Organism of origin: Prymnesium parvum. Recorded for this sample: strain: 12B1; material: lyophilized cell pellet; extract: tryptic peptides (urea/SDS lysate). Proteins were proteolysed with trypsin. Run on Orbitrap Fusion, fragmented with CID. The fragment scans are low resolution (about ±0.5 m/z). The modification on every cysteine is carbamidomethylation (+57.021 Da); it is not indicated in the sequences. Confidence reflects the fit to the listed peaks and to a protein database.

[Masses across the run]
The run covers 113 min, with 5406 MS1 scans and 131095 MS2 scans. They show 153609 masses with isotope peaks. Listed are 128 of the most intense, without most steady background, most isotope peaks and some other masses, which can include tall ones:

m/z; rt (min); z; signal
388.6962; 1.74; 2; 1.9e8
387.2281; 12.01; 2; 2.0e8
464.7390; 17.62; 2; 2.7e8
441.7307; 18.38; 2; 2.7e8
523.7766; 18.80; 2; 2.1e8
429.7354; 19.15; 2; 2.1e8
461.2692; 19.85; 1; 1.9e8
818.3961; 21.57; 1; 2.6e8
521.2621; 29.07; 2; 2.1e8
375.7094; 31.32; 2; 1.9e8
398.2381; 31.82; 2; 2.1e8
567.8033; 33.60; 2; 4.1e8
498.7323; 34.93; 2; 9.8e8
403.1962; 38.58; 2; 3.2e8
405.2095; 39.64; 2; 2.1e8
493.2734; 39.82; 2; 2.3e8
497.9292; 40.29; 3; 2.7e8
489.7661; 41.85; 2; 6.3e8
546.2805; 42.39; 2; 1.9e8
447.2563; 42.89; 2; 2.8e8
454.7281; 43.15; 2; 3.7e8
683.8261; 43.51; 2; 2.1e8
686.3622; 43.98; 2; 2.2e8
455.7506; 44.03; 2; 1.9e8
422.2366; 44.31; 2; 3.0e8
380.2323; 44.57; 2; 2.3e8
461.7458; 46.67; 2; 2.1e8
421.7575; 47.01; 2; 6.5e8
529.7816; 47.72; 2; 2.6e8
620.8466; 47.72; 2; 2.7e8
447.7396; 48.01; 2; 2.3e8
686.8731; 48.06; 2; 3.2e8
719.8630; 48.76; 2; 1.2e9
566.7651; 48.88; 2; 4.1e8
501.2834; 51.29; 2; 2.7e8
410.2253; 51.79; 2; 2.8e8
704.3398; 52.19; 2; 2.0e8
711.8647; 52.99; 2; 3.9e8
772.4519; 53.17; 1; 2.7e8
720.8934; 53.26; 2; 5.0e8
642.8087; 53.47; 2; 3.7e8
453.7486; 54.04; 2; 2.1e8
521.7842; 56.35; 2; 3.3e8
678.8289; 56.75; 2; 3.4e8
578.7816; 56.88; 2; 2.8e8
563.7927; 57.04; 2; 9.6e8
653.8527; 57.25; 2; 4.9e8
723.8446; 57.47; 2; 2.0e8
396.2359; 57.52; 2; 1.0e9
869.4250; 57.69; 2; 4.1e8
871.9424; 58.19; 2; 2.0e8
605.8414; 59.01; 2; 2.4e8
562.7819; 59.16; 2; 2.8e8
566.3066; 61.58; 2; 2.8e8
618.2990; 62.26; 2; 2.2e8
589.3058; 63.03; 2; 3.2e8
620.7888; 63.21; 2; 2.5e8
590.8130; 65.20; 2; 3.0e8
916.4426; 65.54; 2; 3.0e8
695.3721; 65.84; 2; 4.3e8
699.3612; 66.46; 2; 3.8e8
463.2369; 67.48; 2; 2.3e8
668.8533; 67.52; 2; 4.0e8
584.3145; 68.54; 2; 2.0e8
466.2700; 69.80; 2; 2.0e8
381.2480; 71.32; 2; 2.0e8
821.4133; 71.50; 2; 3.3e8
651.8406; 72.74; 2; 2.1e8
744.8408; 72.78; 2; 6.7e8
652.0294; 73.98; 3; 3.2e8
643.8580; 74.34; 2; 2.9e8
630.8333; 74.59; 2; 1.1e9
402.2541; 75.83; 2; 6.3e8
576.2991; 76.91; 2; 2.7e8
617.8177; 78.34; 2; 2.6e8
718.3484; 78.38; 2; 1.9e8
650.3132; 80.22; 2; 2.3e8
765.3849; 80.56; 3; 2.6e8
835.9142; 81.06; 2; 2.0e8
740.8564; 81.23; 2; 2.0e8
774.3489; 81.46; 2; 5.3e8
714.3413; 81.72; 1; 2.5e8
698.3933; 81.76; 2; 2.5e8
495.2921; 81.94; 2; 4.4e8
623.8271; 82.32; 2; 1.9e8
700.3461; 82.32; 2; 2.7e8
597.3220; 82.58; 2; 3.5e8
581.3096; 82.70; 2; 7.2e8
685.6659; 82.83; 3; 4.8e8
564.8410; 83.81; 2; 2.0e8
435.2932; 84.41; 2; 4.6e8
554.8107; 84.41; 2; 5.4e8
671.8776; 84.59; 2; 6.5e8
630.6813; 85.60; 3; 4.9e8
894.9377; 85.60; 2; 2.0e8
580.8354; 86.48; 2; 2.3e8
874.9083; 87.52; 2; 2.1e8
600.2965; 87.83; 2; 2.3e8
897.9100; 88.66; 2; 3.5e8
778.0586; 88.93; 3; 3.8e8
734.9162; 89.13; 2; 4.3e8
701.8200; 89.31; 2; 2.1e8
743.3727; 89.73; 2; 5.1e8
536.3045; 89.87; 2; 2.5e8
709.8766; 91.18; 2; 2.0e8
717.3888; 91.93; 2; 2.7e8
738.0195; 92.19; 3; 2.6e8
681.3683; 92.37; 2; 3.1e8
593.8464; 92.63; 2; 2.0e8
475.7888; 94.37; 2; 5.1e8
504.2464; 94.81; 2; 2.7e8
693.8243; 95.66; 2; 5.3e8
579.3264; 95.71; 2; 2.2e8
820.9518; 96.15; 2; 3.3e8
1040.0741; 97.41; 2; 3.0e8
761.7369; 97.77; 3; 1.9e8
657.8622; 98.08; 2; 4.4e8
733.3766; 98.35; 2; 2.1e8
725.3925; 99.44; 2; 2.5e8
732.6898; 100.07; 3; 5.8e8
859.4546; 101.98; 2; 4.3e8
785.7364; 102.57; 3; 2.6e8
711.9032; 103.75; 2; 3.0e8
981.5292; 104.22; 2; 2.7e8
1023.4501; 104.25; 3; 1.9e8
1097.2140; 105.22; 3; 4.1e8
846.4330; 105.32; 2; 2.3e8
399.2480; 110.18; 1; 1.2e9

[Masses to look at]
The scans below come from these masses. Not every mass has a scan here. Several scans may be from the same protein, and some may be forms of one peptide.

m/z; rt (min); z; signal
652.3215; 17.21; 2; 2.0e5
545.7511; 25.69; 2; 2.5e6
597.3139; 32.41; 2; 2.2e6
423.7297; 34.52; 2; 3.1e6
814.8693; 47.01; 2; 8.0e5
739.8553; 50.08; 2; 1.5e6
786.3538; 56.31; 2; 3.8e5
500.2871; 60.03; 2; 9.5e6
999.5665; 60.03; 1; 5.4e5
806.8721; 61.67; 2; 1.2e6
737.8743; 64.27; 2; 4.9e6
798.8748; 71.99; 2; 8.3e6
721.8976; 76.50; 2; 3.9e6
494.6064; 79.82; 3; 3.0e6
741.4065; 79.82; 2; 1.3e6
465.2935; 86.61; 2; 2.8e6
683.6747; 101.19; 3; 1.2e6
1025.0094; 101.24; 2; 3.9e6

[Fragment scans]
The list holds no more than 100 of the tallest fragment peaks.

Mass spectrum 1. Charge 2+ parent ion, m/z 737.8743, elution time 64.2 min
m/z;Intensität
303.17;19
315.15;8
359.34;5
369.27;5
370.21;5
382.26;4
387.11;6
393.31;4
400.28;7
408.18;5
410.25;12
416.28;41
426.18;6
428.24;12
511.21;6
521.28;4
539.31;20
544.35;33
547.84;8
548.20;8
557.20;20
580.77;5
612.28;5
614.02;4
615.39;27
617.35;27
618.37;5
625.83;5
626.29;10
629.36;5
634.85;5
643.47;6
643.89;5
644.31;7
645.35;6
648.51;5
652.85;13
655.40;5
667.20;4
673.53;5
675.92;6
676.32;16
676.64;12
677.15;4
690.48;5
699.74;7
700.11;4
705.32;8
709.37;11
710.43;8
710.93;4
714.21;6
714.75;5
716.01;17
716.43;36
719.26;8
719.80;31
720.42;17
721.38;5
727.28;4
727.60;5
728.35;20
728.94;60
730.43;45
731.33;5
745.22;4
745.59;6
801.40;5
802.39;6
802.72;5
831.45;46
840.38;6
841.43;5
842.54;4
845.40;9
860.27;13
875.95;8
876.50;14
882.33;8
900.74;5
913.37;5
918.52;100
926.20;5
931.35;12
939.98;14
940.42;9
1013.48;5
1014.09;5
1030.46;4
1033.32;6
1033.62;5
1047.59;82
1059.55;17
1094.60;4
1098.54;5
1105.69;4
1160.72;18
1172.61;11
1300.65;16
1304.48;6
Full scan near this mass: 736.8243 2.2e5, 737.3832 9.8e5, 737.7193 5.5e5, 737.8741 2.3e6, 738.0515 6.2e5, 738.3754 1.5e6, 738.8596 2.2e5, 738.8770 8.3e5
Possible peptides: {"GIGSLESTDAQLQR": 0.99}
From: Letm1 RBD domain-containing protein (AB1Y20_000829, A0AB34KA93)
Annotated peaks: 303.17 is y2 | 315.15 is b4 | 400.28 is a5 | 410.25 is b5-H2O | 416.28 is y3 | 428.24 is b5 | 539.31 is b6-H2O | 544.35 is y4 | 557.20 is b6 | 615.39 is y5 | 626.29 is b7-H2O | 644.31 is b7 | 652.85 is y12^2 | 709.37 is y13^2 | 728.94 is prec-H2O^2 | 730.43 is y6 | 731.33 is y6 isotope | 831.45 is y7 | 913.37 is b10-H2O | 918.52 is y8 | 931.35 is b10 | 1030.46 is y9-NH3 | 1047.59 is y9 | 1059.55 is b11 | 1160.72 is y10 | 1172.61 is b12 | 1300.65 is b13

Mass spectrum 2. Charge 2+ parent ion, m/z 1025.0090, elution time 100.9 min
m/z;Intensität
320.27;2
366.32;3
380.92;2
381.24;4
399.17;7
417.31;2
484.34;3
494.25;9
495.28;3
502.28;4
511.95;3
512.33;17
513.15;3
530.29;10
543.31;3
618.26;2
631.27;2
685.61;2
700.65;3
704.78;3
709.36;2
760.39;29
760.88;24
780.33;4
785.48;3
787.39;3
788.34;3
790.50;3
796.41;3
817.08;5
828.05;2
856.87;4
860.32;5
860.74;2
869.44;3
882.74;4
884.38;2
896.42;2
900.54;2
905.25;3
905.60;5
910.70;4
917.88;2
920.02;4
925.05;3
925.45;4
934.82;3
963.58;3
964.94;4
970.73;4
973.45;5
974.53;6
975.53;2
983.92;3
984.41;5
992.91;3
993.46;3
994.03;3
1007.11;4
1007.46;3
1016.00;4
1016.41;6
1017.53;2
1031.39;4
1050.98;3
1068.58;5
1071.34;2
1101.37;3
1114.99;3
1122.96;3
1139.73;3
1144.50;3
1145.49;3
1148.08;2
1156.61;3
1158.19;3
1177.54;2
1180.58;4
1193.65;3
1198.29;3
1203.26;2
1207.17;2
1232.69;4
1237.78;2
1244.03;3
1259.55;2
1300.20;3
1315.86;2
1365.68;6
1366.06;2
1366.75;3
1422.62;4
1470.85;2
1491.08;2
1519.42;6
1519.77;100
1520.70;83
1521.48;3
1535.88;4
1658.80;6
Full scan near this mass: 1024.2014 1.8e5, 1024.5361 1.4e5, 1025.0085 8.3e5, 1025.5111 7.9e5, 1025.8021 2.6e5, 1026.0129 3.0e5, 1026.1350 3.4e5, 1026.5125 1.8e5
Possible peptides: {"SIESLPGPEAYDTANIIMK": 0.99}
From: Inositol 2-dehydrogenase (AB1Y20_004409, A0AB34IW94)
Annotated peaks: 399.17 is b4-H2O | 417.31 is b4 | 502.28 is a5 | 512.33 is b5-H2O | 513.15 is b5-H2O isotope | 530.29 is b5 | 760.39 is y14^2 | 790.50 is y7 | 905.60 is y8 | 963.58 is b10-H2O | 1068.58 is y9 | 1144.50 is b11 | 1259.55 is b12 | 1365.68 is y12 | 1422.62 is y13 | 1519.77 is y14 | 1520.70 is y14 isotope | 1658.80 is b16

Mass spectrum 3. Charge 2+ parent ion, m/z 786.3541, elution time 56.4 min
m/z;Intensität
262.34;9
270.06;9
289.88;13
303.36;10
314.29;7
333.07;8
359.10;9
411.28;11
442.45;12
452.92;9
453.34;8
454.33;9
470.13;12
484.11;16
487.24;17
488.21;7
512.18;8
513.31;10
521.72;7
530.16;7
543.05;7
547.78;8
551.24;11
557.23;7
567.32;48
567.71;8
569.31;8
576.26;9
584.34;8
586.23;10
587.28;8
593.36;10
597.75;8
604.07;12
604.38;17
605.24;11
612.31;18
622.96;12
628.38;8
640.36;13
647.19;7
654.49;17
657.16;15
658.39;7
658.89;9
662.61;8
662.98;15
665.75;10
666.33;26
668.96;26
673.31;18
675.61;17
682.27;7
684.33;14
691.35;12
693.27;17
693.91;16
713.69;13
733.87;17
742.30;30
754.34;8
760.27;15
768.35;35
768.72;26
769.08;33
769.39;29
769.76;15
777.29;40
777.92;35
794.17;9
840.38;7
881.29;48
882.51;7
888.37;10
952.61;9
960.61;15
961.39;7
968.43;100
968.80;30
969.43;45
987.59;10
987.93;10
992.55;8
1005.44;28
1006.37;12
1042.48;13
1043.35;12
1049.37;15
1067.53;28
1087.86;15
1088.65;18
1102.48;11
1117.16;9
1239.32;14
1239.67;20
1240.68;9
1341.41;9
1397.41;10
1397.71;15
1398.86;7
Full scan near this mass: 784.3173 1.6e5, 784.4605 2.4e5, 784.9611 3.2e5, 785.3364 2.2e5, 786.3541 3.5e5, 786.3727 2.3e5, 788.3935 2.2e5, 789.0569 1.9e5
Possible peptides: {"FGQGDVSSQVNYDR": 0.99}
From: Peptidase A1 domain-containing protein (AB1Y20_018689, A0AB34JT66)
Annotated peaks: 333.07 is b3 | 453.34 is y3 | 487.24 is b5-H2O | 567.32 is y4 | 576.26 is a6 | 586.23 is b6-H2O | 604.38 is b6 | 666.33 is y5 | 673.31 is b7-H2O | 684.33 is y12^2 | 691.35 is b7 | 760.27 is b8-H2O | 777.29 is prec-H2O^2 | 881.29 is y7 | 888.37 is b9-H2O | 968.43 is y8 | 1005.44 is b10 | 1006.37 is b10 isotope | 1067.53 is y9 | 1102.48 is b11-NH3 | 1239.67 is y11 | 1240.68 is y11 isotope | 1397.71 is b13 | 1398.86 is b13 isotope

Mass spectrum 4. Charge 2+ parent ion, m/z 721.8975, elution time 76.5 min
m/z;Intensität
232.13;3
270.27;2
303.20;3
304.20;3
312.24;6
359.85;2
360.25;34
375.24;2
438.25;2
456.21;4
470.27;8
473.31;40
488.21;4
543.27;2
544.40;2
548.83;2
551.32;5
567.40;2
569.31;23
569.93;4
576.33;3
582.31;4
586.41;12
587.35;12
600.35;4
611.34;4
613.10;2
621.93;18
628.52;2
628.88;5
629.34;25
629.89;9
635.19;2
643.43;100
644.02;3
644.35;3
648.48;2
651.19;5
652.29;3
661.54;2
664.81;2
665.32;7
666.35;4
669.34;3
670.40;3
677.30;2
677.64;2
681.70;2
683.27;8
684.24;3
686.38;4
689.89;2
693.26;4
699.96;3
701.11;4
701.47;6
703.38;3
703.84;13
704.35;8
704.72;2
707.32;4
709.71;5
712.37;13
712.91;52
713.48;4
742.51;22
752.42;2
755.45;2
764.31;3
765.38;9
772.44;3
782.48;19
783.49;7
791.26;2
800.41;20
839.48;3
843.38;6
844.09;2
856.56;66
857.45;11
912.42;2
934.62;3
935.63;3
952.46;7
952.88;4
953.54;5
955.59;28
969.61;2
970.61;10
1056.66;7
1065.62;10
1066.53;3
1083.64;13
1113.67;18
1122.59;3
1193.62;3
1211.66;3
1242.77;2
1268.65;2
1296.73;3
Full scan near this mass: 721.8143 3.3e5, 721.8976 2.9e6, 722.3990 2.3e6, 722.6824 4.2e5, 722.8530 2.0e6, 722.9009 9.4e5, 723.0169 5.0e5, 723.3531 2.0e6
Possible peptides: {"LSEGTVNVGIIGAGR": 0.99}
From: Inositol 2-dehydrogenase (AB1Y20_004409, A0AB34IW94)
Annotated peaks: 232.13 is y2 | 303.20 is y3 | 312.24 is b3-H2O | 360.25 is y4 | 470.27 is b5-H2O | 473.31 is y5 | 488.21 is b5 | 569.31 is b6-H2O | 586.41 is y6 | 587.35 is b6 | 621.93 is y13^2 | 643.43 is y7 | 701.47 is b7 | 712.91 is prec-H2O^2 | 742.51 is y8 | 772.44 is a8 | 782.48 is b8-H2O | 800.41 is b8 | 856.56 is y9 | 952.46 is b10-H2O | 955.59 is y10 | 970.61 is b10 | 1056.66 is y11 | 1065.62 is b11-H2O | 1083.64 is b11 | 1113.67 is y12 | 1122.59 is b12-H2O | 1193.62 is b13-H2O | 1211.66 is b13 | 1242.77 is y13 | 1268.65 is b14

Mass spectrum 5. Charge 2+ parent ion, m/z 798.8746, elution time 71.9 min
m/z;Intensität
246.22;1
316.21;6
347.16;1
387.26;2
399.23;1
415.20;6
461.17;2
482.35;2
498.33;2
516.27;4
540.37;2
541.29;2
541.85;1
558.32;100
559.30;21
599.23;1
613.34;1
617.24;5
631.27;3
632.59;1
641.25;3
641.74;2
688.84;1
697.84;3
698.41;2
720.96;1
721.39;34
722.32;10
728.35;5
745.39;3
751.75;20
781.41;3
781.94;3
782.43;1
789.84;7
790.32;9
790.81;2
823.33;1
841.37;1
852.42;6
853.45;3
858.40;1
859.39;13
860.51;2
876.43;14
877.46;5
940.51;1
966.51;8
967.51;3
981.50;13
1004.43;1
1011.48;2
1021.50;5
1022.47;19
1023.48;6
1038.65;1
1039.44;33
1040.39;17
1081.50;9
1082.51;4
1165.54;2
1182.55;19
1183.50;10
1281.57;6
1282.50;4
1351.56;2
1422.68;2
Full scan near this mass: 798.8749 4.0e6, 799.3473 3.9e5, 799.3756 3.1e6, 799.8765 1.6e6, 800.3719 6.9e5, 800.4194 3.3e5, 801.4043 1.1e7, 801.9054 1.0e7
Possible peptides: {"AMIVTDNMYPNTAR": 0.99}
From: Inositol 2-dehydrogenase (AB1Y20_004409, A0AB34IW94)
Annotated peaks: 246.22 is y2 | 316.21 is b3 | 387.26 is a4 | 415.20 is b4 | 461.17 is y4 | 498.33 is b5-H2O | 516.27 is b5 | 558.32 is y5 | 559.30 is y5 isotope | 613.34 is b6-H2O | 631.27 is b6 | 641.25 is y11^2 | 697.84 is y12^2 | 721.39 is y6 | 722.32 is y6 isotope | 728.35 is b7-NH3 | 745.39 is b7 | 789.84 is prec-H2O^2 | 852.42 is y7 | 853.45 is y7 isotope | 858.40 is b8-H2O | 859.39 is b8-NH3 | 860.51 is b8-NH3 isotope | 876.43 is b8 | 877.46 is b8 isotope | 966.51 is y8 | 967.51 is y8 isotope | 1021.50 is b9-H2O | 1022.47 is b9-NH3 | 1023.48 is b9-NH3 isotope | 1039.44 is b9 | 1040.39 is b9 isotope | 1081.50 is y9 | 1082.51 is y9 isotope | 1182.55 is y10 | 1183.50 is y10 isotope | 1281.57 is y11 | 1282.50 is y11 isotope | 1351.56 is b12 | 1422.68 is b13

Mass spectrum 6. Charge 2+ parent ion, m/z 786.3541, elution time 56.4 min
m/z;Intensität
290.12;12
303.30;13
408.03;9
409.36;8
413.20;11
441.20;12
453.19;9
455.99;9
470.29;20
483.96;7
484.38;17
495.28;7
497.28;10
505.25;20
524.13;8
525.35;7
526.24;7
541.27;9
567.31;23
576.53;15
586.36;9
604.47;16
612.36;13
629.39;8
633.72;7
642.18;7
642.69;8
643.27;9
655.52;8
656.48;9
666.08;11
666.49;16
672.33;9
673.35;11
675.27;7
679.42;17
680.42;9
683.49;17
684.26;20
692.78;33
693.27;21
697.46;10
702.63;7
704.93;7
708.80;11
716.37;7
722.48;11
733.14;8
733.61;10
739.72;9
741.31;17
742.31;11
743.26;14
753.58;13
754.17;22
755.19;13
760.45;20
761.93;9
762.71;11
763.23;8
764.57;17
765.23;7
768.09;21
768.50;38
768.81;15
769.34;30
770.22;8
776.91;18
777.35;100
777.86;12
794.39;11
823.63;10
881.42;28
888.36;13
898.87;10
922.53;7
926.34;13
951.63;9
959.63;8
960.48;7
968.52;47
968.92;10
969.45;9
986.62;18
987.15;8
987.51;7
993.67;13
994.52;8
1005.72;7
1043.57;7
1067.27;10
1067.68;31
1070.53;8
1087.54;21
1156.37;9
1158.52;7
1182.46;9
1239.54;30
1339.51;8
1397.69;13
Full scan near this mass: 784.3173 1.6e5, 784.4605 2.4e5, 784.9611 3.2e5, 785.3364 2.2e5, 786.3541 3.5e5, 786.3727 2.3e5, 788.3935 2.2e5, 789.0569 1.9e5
Same precursor as scan 3 and at about the same time. Recurring here: that scan's b13, y3, y4, y5, y7, y8, y9 and y11.
Possible peptides: {"FGQGDVSSQVNYDR": 0.99}
From: Peptidase A1 domain-containing protein (AB1Y20_018689, A0AB34JT66)
Annotated peaks: 290.12 is y2 | 453.19 is y3 | 505.25 is b5 | 567.31 is y4 | 586.36 is b6-H2O | 604.47 is b6 | 666.49 is y5 | 673.35 is b7-H2O | 760.45 is b8-H2O | 777.35 is prec-H2O^2 | 794.39 is y6 | 881.42 is y7 | 888.36 is b9-H2O | 968.52 is y8 | 1067.68 is y9 | 1182.46 is y10 | 1239.54 is y11 | 1397.69 is b13

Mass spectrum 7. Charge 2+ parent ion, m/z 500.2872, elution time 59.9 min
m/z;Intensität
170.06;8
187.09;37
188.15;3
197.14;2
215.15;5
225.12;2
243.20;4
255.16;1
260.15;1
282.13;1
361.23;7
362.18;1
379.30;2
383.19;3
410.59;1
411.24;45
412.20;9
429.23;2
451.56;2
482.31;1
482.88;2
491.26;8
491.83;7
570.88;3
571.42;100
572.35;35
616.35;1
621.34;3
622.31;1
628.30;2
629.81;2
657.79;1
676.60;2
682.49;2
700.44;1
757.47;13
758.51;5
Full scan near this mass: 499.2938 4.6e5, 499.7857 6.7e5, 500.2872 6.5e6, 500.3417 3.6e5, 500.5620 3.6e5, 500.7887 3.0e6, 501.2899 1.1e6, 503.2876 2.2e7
Possible peptides: {"EIGEPITIK": 0.95}
From: Inositol 2-dehydrogenase (AB1Y20_004409, A0AB34IW94)
Annotated peaks: 215.15 is a2 | 361.23 is y3 | 362.18 is y3 isotope | 411.24 is b4-H2O | 412.20 is b4-H2O isotope | 429.23 is b4 | 491.26 is prec-H2O^2 | 571.42 is y5 | 572.35 is y5 isotope | 621.34 is b6-H2O | 622.31 is b6-H2O isotope | 757.47 is y7 | 758.51 is y7 isotope

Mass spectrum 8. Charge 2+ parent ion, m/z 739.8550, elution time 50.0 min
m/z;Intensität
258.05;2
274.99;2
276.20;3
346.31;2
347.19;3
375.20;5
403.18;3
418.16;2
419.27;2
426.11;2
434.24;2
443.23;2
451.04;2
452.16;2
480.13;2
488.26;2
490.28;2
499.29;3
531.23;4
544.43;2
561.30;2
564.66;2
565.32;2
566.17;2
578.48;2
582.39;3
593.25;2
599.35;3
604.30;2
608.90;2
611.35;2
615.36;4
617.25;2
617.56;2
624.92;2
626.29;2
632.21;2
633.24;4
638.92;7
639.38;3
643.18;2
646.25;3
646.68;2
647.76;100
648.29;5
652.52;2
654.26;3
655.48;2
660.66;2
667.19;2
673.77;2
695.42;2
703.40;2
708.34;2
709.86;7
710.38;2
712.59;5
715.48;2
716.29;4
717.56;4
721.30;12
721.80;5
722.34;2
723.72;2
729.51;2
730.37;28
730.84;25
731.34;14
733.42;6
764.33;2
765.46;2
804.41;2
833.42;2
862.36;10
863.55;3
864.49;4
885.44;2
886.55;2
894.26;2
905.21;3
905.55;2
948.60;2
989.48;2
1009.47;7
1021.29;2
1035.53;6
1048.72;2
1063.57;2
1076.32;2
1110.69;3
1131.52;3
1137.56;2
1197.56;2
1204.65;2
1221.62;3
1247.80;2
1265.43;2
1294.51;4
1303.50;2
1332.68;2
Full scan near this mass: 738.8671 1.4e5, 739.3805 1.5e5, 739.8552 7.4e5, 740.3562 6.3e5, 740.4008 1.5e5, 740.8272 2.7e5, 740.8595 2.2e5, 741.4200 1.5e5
Possible peptides: {"ALPSTFESDQGAQK": 0.99}
From: Letm1 RBD domain-containing protein (AB1Y20_000829, A0AB34KA93)
Annotated peaks: 346.31 is y3 | 403.18 is y4 | 452.16 is b5-H2O | 531.23 is y5 | 617.25 is b6 | 646.25 is y6 | 647.76 is y12^2 | 716.29 is y7-NH3 | 730.37 is prec-H2O^2 | 733.42 is y7 | 833.42 is b8 | 862.36 is y8 | 863.55 is y8 isotope | 1009.47 is y9 | 1294.51 is y12

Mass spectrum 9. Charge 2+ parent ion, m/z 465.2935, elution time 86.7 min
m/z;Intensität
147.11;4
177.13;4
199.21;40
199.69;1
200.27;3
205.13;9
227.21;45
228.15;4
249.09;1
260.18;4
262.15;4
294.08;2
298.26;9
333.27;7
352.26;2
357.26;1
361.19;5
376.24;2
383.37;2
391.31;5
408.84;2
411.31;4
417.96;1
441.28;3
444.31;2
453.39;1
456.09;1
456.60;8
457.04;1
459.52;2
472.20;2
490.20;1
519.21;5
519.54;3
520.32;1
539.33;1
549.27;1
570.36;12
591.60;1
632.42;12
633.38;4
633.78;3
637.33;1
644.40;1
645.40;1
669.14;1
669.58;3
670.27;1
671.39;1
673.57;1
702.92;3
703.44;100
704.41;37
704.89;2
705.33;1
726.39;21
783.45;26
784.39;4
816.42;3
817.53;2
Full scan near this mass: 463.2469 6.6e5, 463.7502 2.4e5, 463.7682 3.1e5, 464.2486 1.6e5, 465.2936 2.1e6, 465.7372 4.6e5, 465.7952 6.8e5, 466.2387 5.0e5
Possible peptides: {"LLAIQMLK": 0.99}
From: Letm1 RBD domain-containing protein (AB1Y20_000829, A0AB34KA93)
Annotated peaks: 147.11 is y1 | 199.21 is a2 | 227.21 is b2 | 260.18 is y2 | 298.26 is b3 | 391.31 is y3 | 408.84 is y7^2 | 411.31 is b4 | 519.21 is y4 | 632.42 is y5 | 633.38 is y5 isotope | 703.44 is y6 | 704.41 is y6 isotope | 783.45 is b7 | 784.39 is b7 isotope | 816.42 is y7

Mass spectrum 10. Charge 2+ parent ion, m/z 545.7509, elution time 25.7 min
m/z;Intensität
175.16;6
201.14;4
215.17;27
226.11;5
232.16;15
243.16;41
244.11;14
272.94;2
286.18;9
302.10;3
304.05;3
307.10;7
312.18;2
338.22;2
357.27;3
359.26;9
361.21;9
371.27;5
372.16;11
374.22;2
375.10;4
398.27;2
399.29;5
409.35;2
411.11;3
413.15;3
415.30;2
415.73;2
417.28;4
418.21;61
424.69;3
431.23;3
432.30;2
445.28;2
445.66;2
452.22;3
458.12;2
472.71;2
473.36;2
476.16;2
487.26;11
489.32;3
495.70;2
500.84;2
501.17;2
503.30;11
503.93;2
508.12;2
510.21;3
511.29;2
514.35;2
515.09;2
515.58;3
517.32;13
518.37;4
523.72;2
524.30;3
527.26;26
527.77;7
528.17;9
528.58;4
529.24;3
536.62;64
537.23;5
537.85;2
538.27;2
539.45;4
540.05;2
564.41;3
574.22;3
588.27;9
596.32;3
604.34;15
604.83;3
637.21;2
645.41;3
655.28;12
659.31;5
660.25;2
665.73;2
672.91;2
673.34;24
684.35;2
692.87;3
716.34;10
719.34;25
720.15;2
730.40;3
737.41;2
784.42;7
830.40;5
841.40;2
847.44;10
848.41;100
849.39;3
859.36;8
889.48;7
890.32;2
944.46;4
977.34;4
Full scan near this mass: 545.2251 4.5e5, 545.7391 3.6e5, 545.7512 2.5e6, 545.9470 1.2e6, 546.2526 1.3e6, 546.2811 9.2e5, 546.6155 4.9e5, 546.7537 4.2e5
Possible peptides: {"LEEDSVGEGR": 0.99}
From: Letm1 RBD domain-containing protein (AB1Y20_000829, A0AB34KA93)
Annotated peaks: 175.16 is y1 | 215.17 is a2 or y2-NH3 | 232.16 is y2 | 243.16 is b2 | 361.21 is y3 | 372.16 is b3 | 418.21 is y4 | 487.26 is b4 | 517.32 is y5 | 518.37 is y5 isotope | 536.62 is prec-H2O^2 | 574.22 is b5 | 604.34 is y6 | 655.28 is b6-H2O | 673.34 is b6 | 719.34 is y7 | 720.15 is y7 isotope | 730.40 is b7 | 830.40 is y8-H2O | 841.40 is b8-H2O | 848.41 is y8 | 849.39 is y8 isotope | 859.36 is b8

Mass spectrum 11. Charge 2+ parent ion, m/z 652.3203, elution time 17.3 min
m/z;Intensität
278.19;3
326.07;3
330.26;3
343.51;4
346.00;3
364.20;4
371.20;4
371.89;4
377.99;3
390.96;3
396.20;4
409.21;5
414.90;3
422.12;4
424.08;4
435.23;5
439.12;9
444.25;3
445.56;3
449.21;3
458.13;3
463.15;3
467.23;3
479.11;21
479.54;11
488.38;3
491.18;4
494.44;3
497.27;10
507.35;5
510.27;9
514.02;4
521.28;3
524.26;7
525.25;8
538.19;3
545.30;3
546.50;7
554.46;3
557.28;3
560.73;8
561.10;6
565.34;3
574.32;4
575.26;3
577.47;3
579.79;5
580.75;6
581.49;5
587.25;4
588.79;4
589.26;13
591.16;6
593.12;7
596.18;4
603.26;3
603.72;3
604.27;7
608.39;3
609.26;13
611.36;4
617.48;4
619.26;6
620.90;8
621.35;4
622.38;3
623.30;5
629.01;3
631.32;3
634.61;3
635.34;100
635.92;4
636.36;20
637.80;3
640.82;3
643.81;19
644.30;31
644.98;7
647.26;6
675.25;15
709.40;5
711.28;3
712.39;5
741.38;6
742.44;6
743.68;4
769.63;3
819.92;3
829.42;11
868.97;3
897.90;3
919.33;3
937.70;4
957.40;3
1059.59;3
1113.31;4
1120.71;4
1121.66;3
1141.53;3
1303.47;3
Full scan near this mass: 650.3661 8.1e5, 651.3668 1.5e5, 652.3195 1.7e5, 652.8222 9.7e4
Possible peptides: no peptide assigned

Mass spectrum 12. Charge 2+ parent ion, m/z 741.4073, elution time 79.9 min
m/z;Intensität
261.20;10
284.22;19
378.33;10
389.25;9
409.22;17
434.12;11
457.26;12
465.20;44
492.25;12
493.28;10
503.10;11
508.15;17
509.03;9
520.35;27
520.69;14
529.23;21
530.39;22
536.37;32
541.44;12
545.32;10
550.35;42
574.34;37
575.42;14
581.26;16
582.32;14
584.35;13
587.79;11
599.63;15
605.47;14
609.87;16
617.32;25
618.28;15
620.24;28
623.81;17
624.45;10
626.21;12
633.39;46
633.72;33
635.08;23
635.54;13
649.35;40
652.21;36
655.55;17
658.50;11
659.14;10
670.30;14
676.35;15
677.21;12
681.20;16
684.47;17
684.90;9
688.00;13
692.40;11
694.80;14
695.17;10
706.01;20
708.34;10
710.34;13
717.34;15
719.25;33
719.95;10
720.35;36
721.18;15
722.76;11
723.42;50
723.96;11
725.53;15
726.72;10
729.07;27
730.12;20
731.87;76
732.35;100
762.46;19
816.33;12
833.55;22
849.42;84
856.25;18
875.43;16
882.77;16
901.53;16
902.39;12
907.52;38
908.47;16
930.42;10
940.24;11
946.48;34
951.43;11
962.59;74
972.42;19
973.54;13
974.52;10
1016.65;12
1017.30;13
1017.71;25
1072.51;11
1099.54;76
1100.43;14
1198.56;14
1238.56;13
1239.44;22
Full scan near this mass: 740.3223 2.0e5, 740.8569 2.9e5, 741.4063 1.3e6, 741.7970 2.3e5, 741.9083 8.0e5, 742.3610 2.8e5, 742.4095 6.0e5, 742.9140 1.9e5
Possible peptides: {"IGIVHLEALASCAK": 0.99}
From: Inositol 2-dehydrogenase (AB1Y20_004409, A0AB34IW94)
Annotated peaks: 284.22 is b3 | 378.33 is y3 | 465.20 is y4 | 520.35 is b5 | 536.37 is y5 | 550.35 is y10^2 | 633.39 is b6 | 649.35 is y6 | 684.90 is y13^2 | 720.35 is y7 | 721.18 is y7 isotope | 732.35 is prec-H2O^2 | 762.46 is b7 | 833.55 is b8 | 849.42 is y8 | 946.48 is b9 | 962.59 is y9 | 1017.71 is b10 | 1099.54 is y10 | 1100.43 is y10 isotope | 1198.56 is y11

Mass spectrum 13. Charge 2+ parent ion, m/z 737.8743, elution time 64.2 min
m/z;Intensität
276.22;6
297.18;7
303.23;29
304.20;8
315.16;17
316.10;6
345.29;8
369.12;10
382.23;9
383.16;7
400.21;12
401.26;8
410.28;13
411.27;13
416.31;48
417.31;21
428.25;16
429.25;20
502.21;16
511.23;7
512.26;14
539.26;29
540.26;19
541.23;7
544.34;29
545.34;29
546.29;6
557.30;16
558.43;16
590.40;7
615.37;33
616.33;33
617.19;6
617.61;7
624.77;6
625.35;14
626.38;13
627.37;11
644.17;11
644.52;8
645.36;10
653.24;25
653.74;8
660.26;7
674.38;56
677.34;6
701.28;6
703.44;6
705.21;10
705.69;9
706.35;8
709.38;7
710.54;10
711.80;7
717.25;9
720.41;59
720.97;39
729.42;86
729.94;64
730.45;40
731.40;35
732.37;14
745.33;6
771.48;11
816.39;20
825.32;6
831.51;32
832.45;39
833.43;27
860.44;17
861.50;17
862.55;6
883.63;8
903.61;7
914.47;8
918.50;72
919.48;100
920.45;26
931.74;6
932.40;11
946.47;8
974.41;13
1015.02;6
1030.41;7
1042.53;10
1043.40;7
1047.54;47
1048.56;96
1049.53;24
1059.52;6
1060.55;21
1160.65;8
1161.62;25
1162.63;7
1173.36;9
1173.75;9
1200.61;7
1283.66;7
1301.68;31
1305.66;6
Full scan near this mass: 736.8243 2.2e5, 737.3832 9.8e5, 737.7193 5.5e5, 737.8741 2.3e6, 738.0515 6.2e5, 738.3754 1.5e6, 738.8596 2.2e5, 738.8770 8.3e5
The same precursor as scan 1 and at about the same time. The peaks in common include that scan's y4, y5, y6, y7, y8, y9, y10 and y13^2.
Possible peptides: {"GIGSLESTDAQLQR": 0.99}
From: Letm1 RBD domain-containing protein (AB1Y20_000829, A0AB34KA93)
Annotated peaks: 297.18 is b4-H2O | 303.23 is y2 | 315.16 is b4 | 400.21 is a5 | 410.28 is b5-H2O | 416.31 is y3 | 428.25 is b5 | 539.26 is b6-H2O | 544.34 is y4 | 557.30 is b6 | 615.37 is y5 | 709.38 is y13^2 | 730.45 is y6 | 745.33 is b8 | 831.51 is y7 | 860.44 is b9 | 914.47 is b10-NH3 | 918.50 is y8 | 1042.53 is b11-NH3 | 1043.40 is b11-NH3 isotope | 1047.54 is y9 | 1059.52 is b11 | 1160.65 is y10 | 1283.66 is b13-NH3

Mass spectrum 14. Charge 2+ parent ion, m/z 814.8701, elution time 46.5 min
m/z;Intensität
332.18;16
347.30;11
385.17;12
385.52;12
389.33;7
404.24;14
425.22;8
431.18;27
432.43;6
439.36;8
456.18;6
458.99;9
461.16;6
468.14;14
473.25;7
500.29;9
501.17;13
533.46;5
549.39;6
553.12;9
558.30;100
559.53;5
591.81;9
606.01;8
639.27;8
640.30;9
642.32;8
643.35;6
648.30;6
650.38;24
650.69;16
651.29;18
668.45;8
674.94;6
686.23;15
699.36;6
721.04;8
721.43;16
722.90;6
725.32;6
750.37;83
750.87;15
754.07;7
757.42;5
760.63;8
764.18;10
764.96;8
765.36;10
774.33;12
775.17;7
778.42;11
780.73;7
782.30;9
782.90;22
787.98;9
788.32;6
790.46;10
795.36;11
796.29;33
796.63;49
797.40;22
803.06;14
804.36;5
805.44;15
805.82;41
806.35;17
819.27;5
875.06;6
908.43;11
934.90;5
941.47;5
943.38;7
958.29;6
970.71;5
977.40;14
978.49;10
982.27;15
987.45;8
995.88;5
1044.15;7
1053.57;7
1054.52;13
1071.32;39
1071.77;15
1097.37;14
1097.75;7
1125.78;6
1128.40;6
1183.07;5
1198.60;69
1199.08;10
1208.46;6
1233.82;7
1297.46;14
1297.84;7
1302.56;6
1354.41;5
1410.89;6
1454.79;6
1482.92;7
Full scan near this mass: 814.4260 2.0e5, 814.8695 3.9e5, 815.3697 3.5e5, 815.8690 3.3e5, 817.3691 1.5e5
Compared with scan 5, the neutral mass is about 31.99 Da heavier. The peaks in common include that scan's y4, y5 and y6. Moved by the same mass: scan 5's b8 to 908.43, b9 to 1071.32, b13 to 1454.79.
Possible peptides: {"AM(ox)IVTDNM(ox)YPNTAR": 0.99}
From: Inositol 2-dehydrogenase (AB1Y20_004409, A0AB34IW94)
Annotated peaks: 332.18 is b3 | 347.30 is y3 | 431.18 is b4 | 461.16 is y4 | 549.39 is y9^2 | 558.30 is y5 | 721.43 is y6 | 805.82 is prec-H2O^2 | 908.43 is b8 | 982.27 is y8 | 1053.57 is b9-H2O | 1054.52 is b9-NH3 | 1071.32 is b9 | 1097.37 is y9 | 1198.60 is y10 | 1297.46 is y11 | 1454.79 is b13

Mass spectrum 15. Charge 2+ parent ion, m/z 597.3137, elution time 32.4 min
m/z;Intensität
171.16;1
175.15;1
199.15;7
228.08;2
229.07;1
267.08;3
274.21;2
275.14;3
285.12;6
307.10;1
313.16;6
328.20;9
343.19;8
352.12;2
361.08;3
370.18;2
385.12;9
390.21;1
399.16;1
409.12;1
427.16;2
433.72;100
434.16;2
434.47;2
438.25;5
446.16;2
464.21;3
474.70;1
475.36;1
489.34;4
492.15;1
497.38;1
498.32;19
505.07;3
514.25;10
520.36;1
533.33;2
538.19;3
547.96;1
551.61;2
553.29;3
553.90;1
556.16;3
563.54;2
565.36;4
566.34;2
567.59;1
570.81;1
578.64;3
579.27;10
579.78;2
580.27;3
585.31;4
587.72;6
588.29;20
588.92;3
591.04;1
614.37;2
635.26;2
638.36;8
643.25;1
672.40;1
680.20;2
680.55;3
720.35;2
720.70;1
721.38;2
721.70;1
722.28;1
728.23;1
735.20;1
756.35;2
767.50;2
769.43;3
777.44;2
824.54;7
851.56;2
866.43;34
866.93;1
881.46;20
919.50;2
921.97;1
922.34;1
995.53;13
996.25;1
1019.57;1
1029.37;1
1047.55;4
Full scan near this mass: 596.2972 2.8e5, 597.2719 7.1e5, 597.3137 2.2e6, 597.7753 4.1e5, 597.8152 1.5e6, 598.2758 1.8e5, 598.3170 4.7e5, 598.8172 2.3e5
Possible peptides: {"VVEPPSAGNPAR": 0.99}
From: Transmembrane 9 superfamily member (AB1Y20_005891, A0AB34J0Q5)
Annotated peaks: 199.15 is b2 | 328.20 is b3 | 343.19 is y3 | 385.12 is y8^2 | 433.72 is y9^2 | 498.32 is y10^2 | 514.25 is y5 | 585.31 is y6 | 588.29 is prec-H2O^2 | 769.43 is y8 | 866.43 is y9 | 995.53 is y10

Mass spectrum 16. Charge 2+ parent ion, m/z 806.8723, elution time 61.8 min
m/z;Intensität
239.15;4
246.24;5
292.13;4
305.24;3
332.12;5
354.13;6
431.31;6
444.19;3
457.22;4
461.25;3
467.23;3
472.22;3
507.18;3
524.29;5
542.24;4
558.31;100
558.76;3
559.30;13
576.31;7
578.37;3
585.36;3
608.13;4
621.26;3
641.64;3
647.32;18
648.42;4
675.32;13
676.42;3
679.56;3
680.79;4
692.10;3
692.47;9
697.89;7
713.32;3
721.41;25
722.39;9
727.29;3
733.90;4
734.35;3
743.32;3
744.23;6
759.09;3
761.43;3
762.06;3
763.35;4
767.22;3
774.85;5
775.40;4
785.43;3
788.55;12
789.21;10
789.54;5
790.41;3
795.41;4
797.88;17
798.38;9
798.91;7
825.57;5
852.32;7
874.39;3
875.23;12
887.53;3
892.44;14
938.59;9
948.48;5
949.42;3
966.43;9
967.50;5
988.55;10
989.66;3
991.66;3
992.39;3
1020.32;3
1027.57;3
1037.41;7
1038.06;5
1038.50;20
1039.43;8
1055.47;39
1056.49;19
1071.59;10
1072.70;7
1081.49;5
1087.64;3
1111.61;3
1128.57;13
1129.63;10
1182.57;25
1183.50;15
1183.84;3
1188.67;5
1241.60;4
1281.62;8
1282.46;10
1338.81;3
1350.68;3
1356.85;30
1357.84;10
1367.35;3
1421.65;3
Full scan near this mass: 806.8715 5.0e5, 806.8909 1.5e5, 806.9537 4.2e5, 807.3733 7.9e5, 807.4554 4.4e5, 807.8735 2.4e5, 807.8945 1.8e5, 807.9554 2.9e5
Compared with scan 14, the neutral mass is about 16.00 Da lighter. Recurring here: scan 14's b3, b4, y4, y5 and y6. Shifted by that mass: that scan's b8 to 892.44, b9 to 1055.47, y8 to 966.43, y9 to 1081.49, y10 to 1182.57.
Possible peptides: {"AM(ox)IVTDNMYPNTAR": 0.99}
From: Inositol 2-dehydrogenase (AB1Y20_004409, A0AB34IW94)
Annotated peaks: 246.24 is y2 | 332.12 is b3 | 431.31 is b4 | 444.19 is y4-NH3 | 461.25 is y4 | 558.31 is y5 | 647.32 is b6 | 648.42 is b6 isotope | 697.89 is y12^2 | 721.41 is y6 | 722.39 is y6 isotope | 743.32 is b7-H2O | 761.43 is b7 | 797.88 is prec-H2O^2 | 852.32 is y7 | 874.39 is b8-H2O | 892.44 is b8 | 948.48 is y8-H2O | 966.43 is y8 | 967.50 is y8 isotope | 1037.41 is b9-H2O | 1038.50 is b9-NH3 | 1039.43 is b9-NH3 isotope | 1055.47 is b9 | 1056.49 is b9 isotope | 1081.49 is y9 | 1182.57 is y10 | 1183.50 is y10 isotope | 1281.62 is y11 | 1350.68 is b12-NH3 | 1421.65 is b13-NH3

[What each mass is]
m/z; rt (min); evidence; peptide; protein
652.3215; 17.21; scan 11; unlabelled; -
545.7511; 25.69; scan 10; LEEDSVGEGR; Letm1 RBD domain-containing protein (A0AB34KA93)
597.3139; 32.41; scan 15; VVEPPSAGNPAR; Transmembrane 9 superfamily member (A0AB34J0Q5)
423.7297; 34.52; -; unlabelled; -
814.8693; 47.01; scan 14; AM(ox)IVTDNM(ox)YPNTAR; Inositol 2-dehydrogenase (A0AB34IW94)
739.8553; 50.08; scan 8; ALPSTFESDQGAQK; Letm1 RBD domain-containing protein (A0AB34KA93)
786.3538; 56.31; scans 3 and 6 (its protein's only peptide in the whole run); FGQGDVSSQVNYDR; Peptidase A1 domain-containing protein (A0AB34JT66) (rests on one peptide)
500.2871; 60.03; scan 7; EIGEPITIK; Inositol 2-dehydrogenase (A0AB34IW94)
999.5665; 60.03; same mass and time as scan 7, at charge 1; EIGEPITIK; Inositol 2-dehydrogenase (A0AB34IW94)
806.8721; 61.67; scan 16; AM(ox)IVTDNMYPNTAR; Inositol 2-dehydrogenase (A0AB34IW94)
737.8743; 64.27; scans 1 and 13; GIGSLESTDAQLQR; Letm1 RBD domain-containing protein (A0AB34KA93)
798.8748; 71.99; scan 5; AMIVTDNMYPNTAR; Inositol 2-dehydrogenase (A0AB34IW94)
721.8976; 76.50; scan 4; LSEGTVNVGIIGAGR; Inositol 2-dehydrogenase (A0AB34IW94)
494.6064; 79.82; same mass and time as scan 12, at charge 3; IGIVHLEALASCAK; Inositol 2-dehydrogenase (A0AB34IW94)
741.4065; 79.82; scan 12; IGIVHLEALASCAK; Inositol 2-dehydrogenase (A0AB34IW94)
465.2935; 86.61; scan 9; LLAIQMLK; Letm1 RBD domain-containing protein (A0AB34KA93)
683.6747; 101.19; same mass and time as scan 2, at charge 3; SIESLPGPEAYDTANIIMK; Inositol 2-dehydrogenase (A0AB34IW94)
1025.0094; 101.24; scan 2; SIESLPGPEAYDTANIIMK; Inositol 2-dehydrogenase (A0AB34IW94)

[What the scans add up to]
- Scans 1, 8, 9, 10 and 13: 4 peptides of Letm1 RBD domain-containing protein (AB1Y20_000829, A0AB34KA93). These scans cover residues 108-121, 141-150, 160-167 and 266-279 of its 330 residues.
- Scans 2, 4, 5, 7, 12, 14 and 16: 5 peptides of Inositol 2-dehydrogenase (AB1Y20_004409, A0AB34IW94). These scans cover residues 35-63, 208-216, 270-288 and 318-331 of its 451 residues.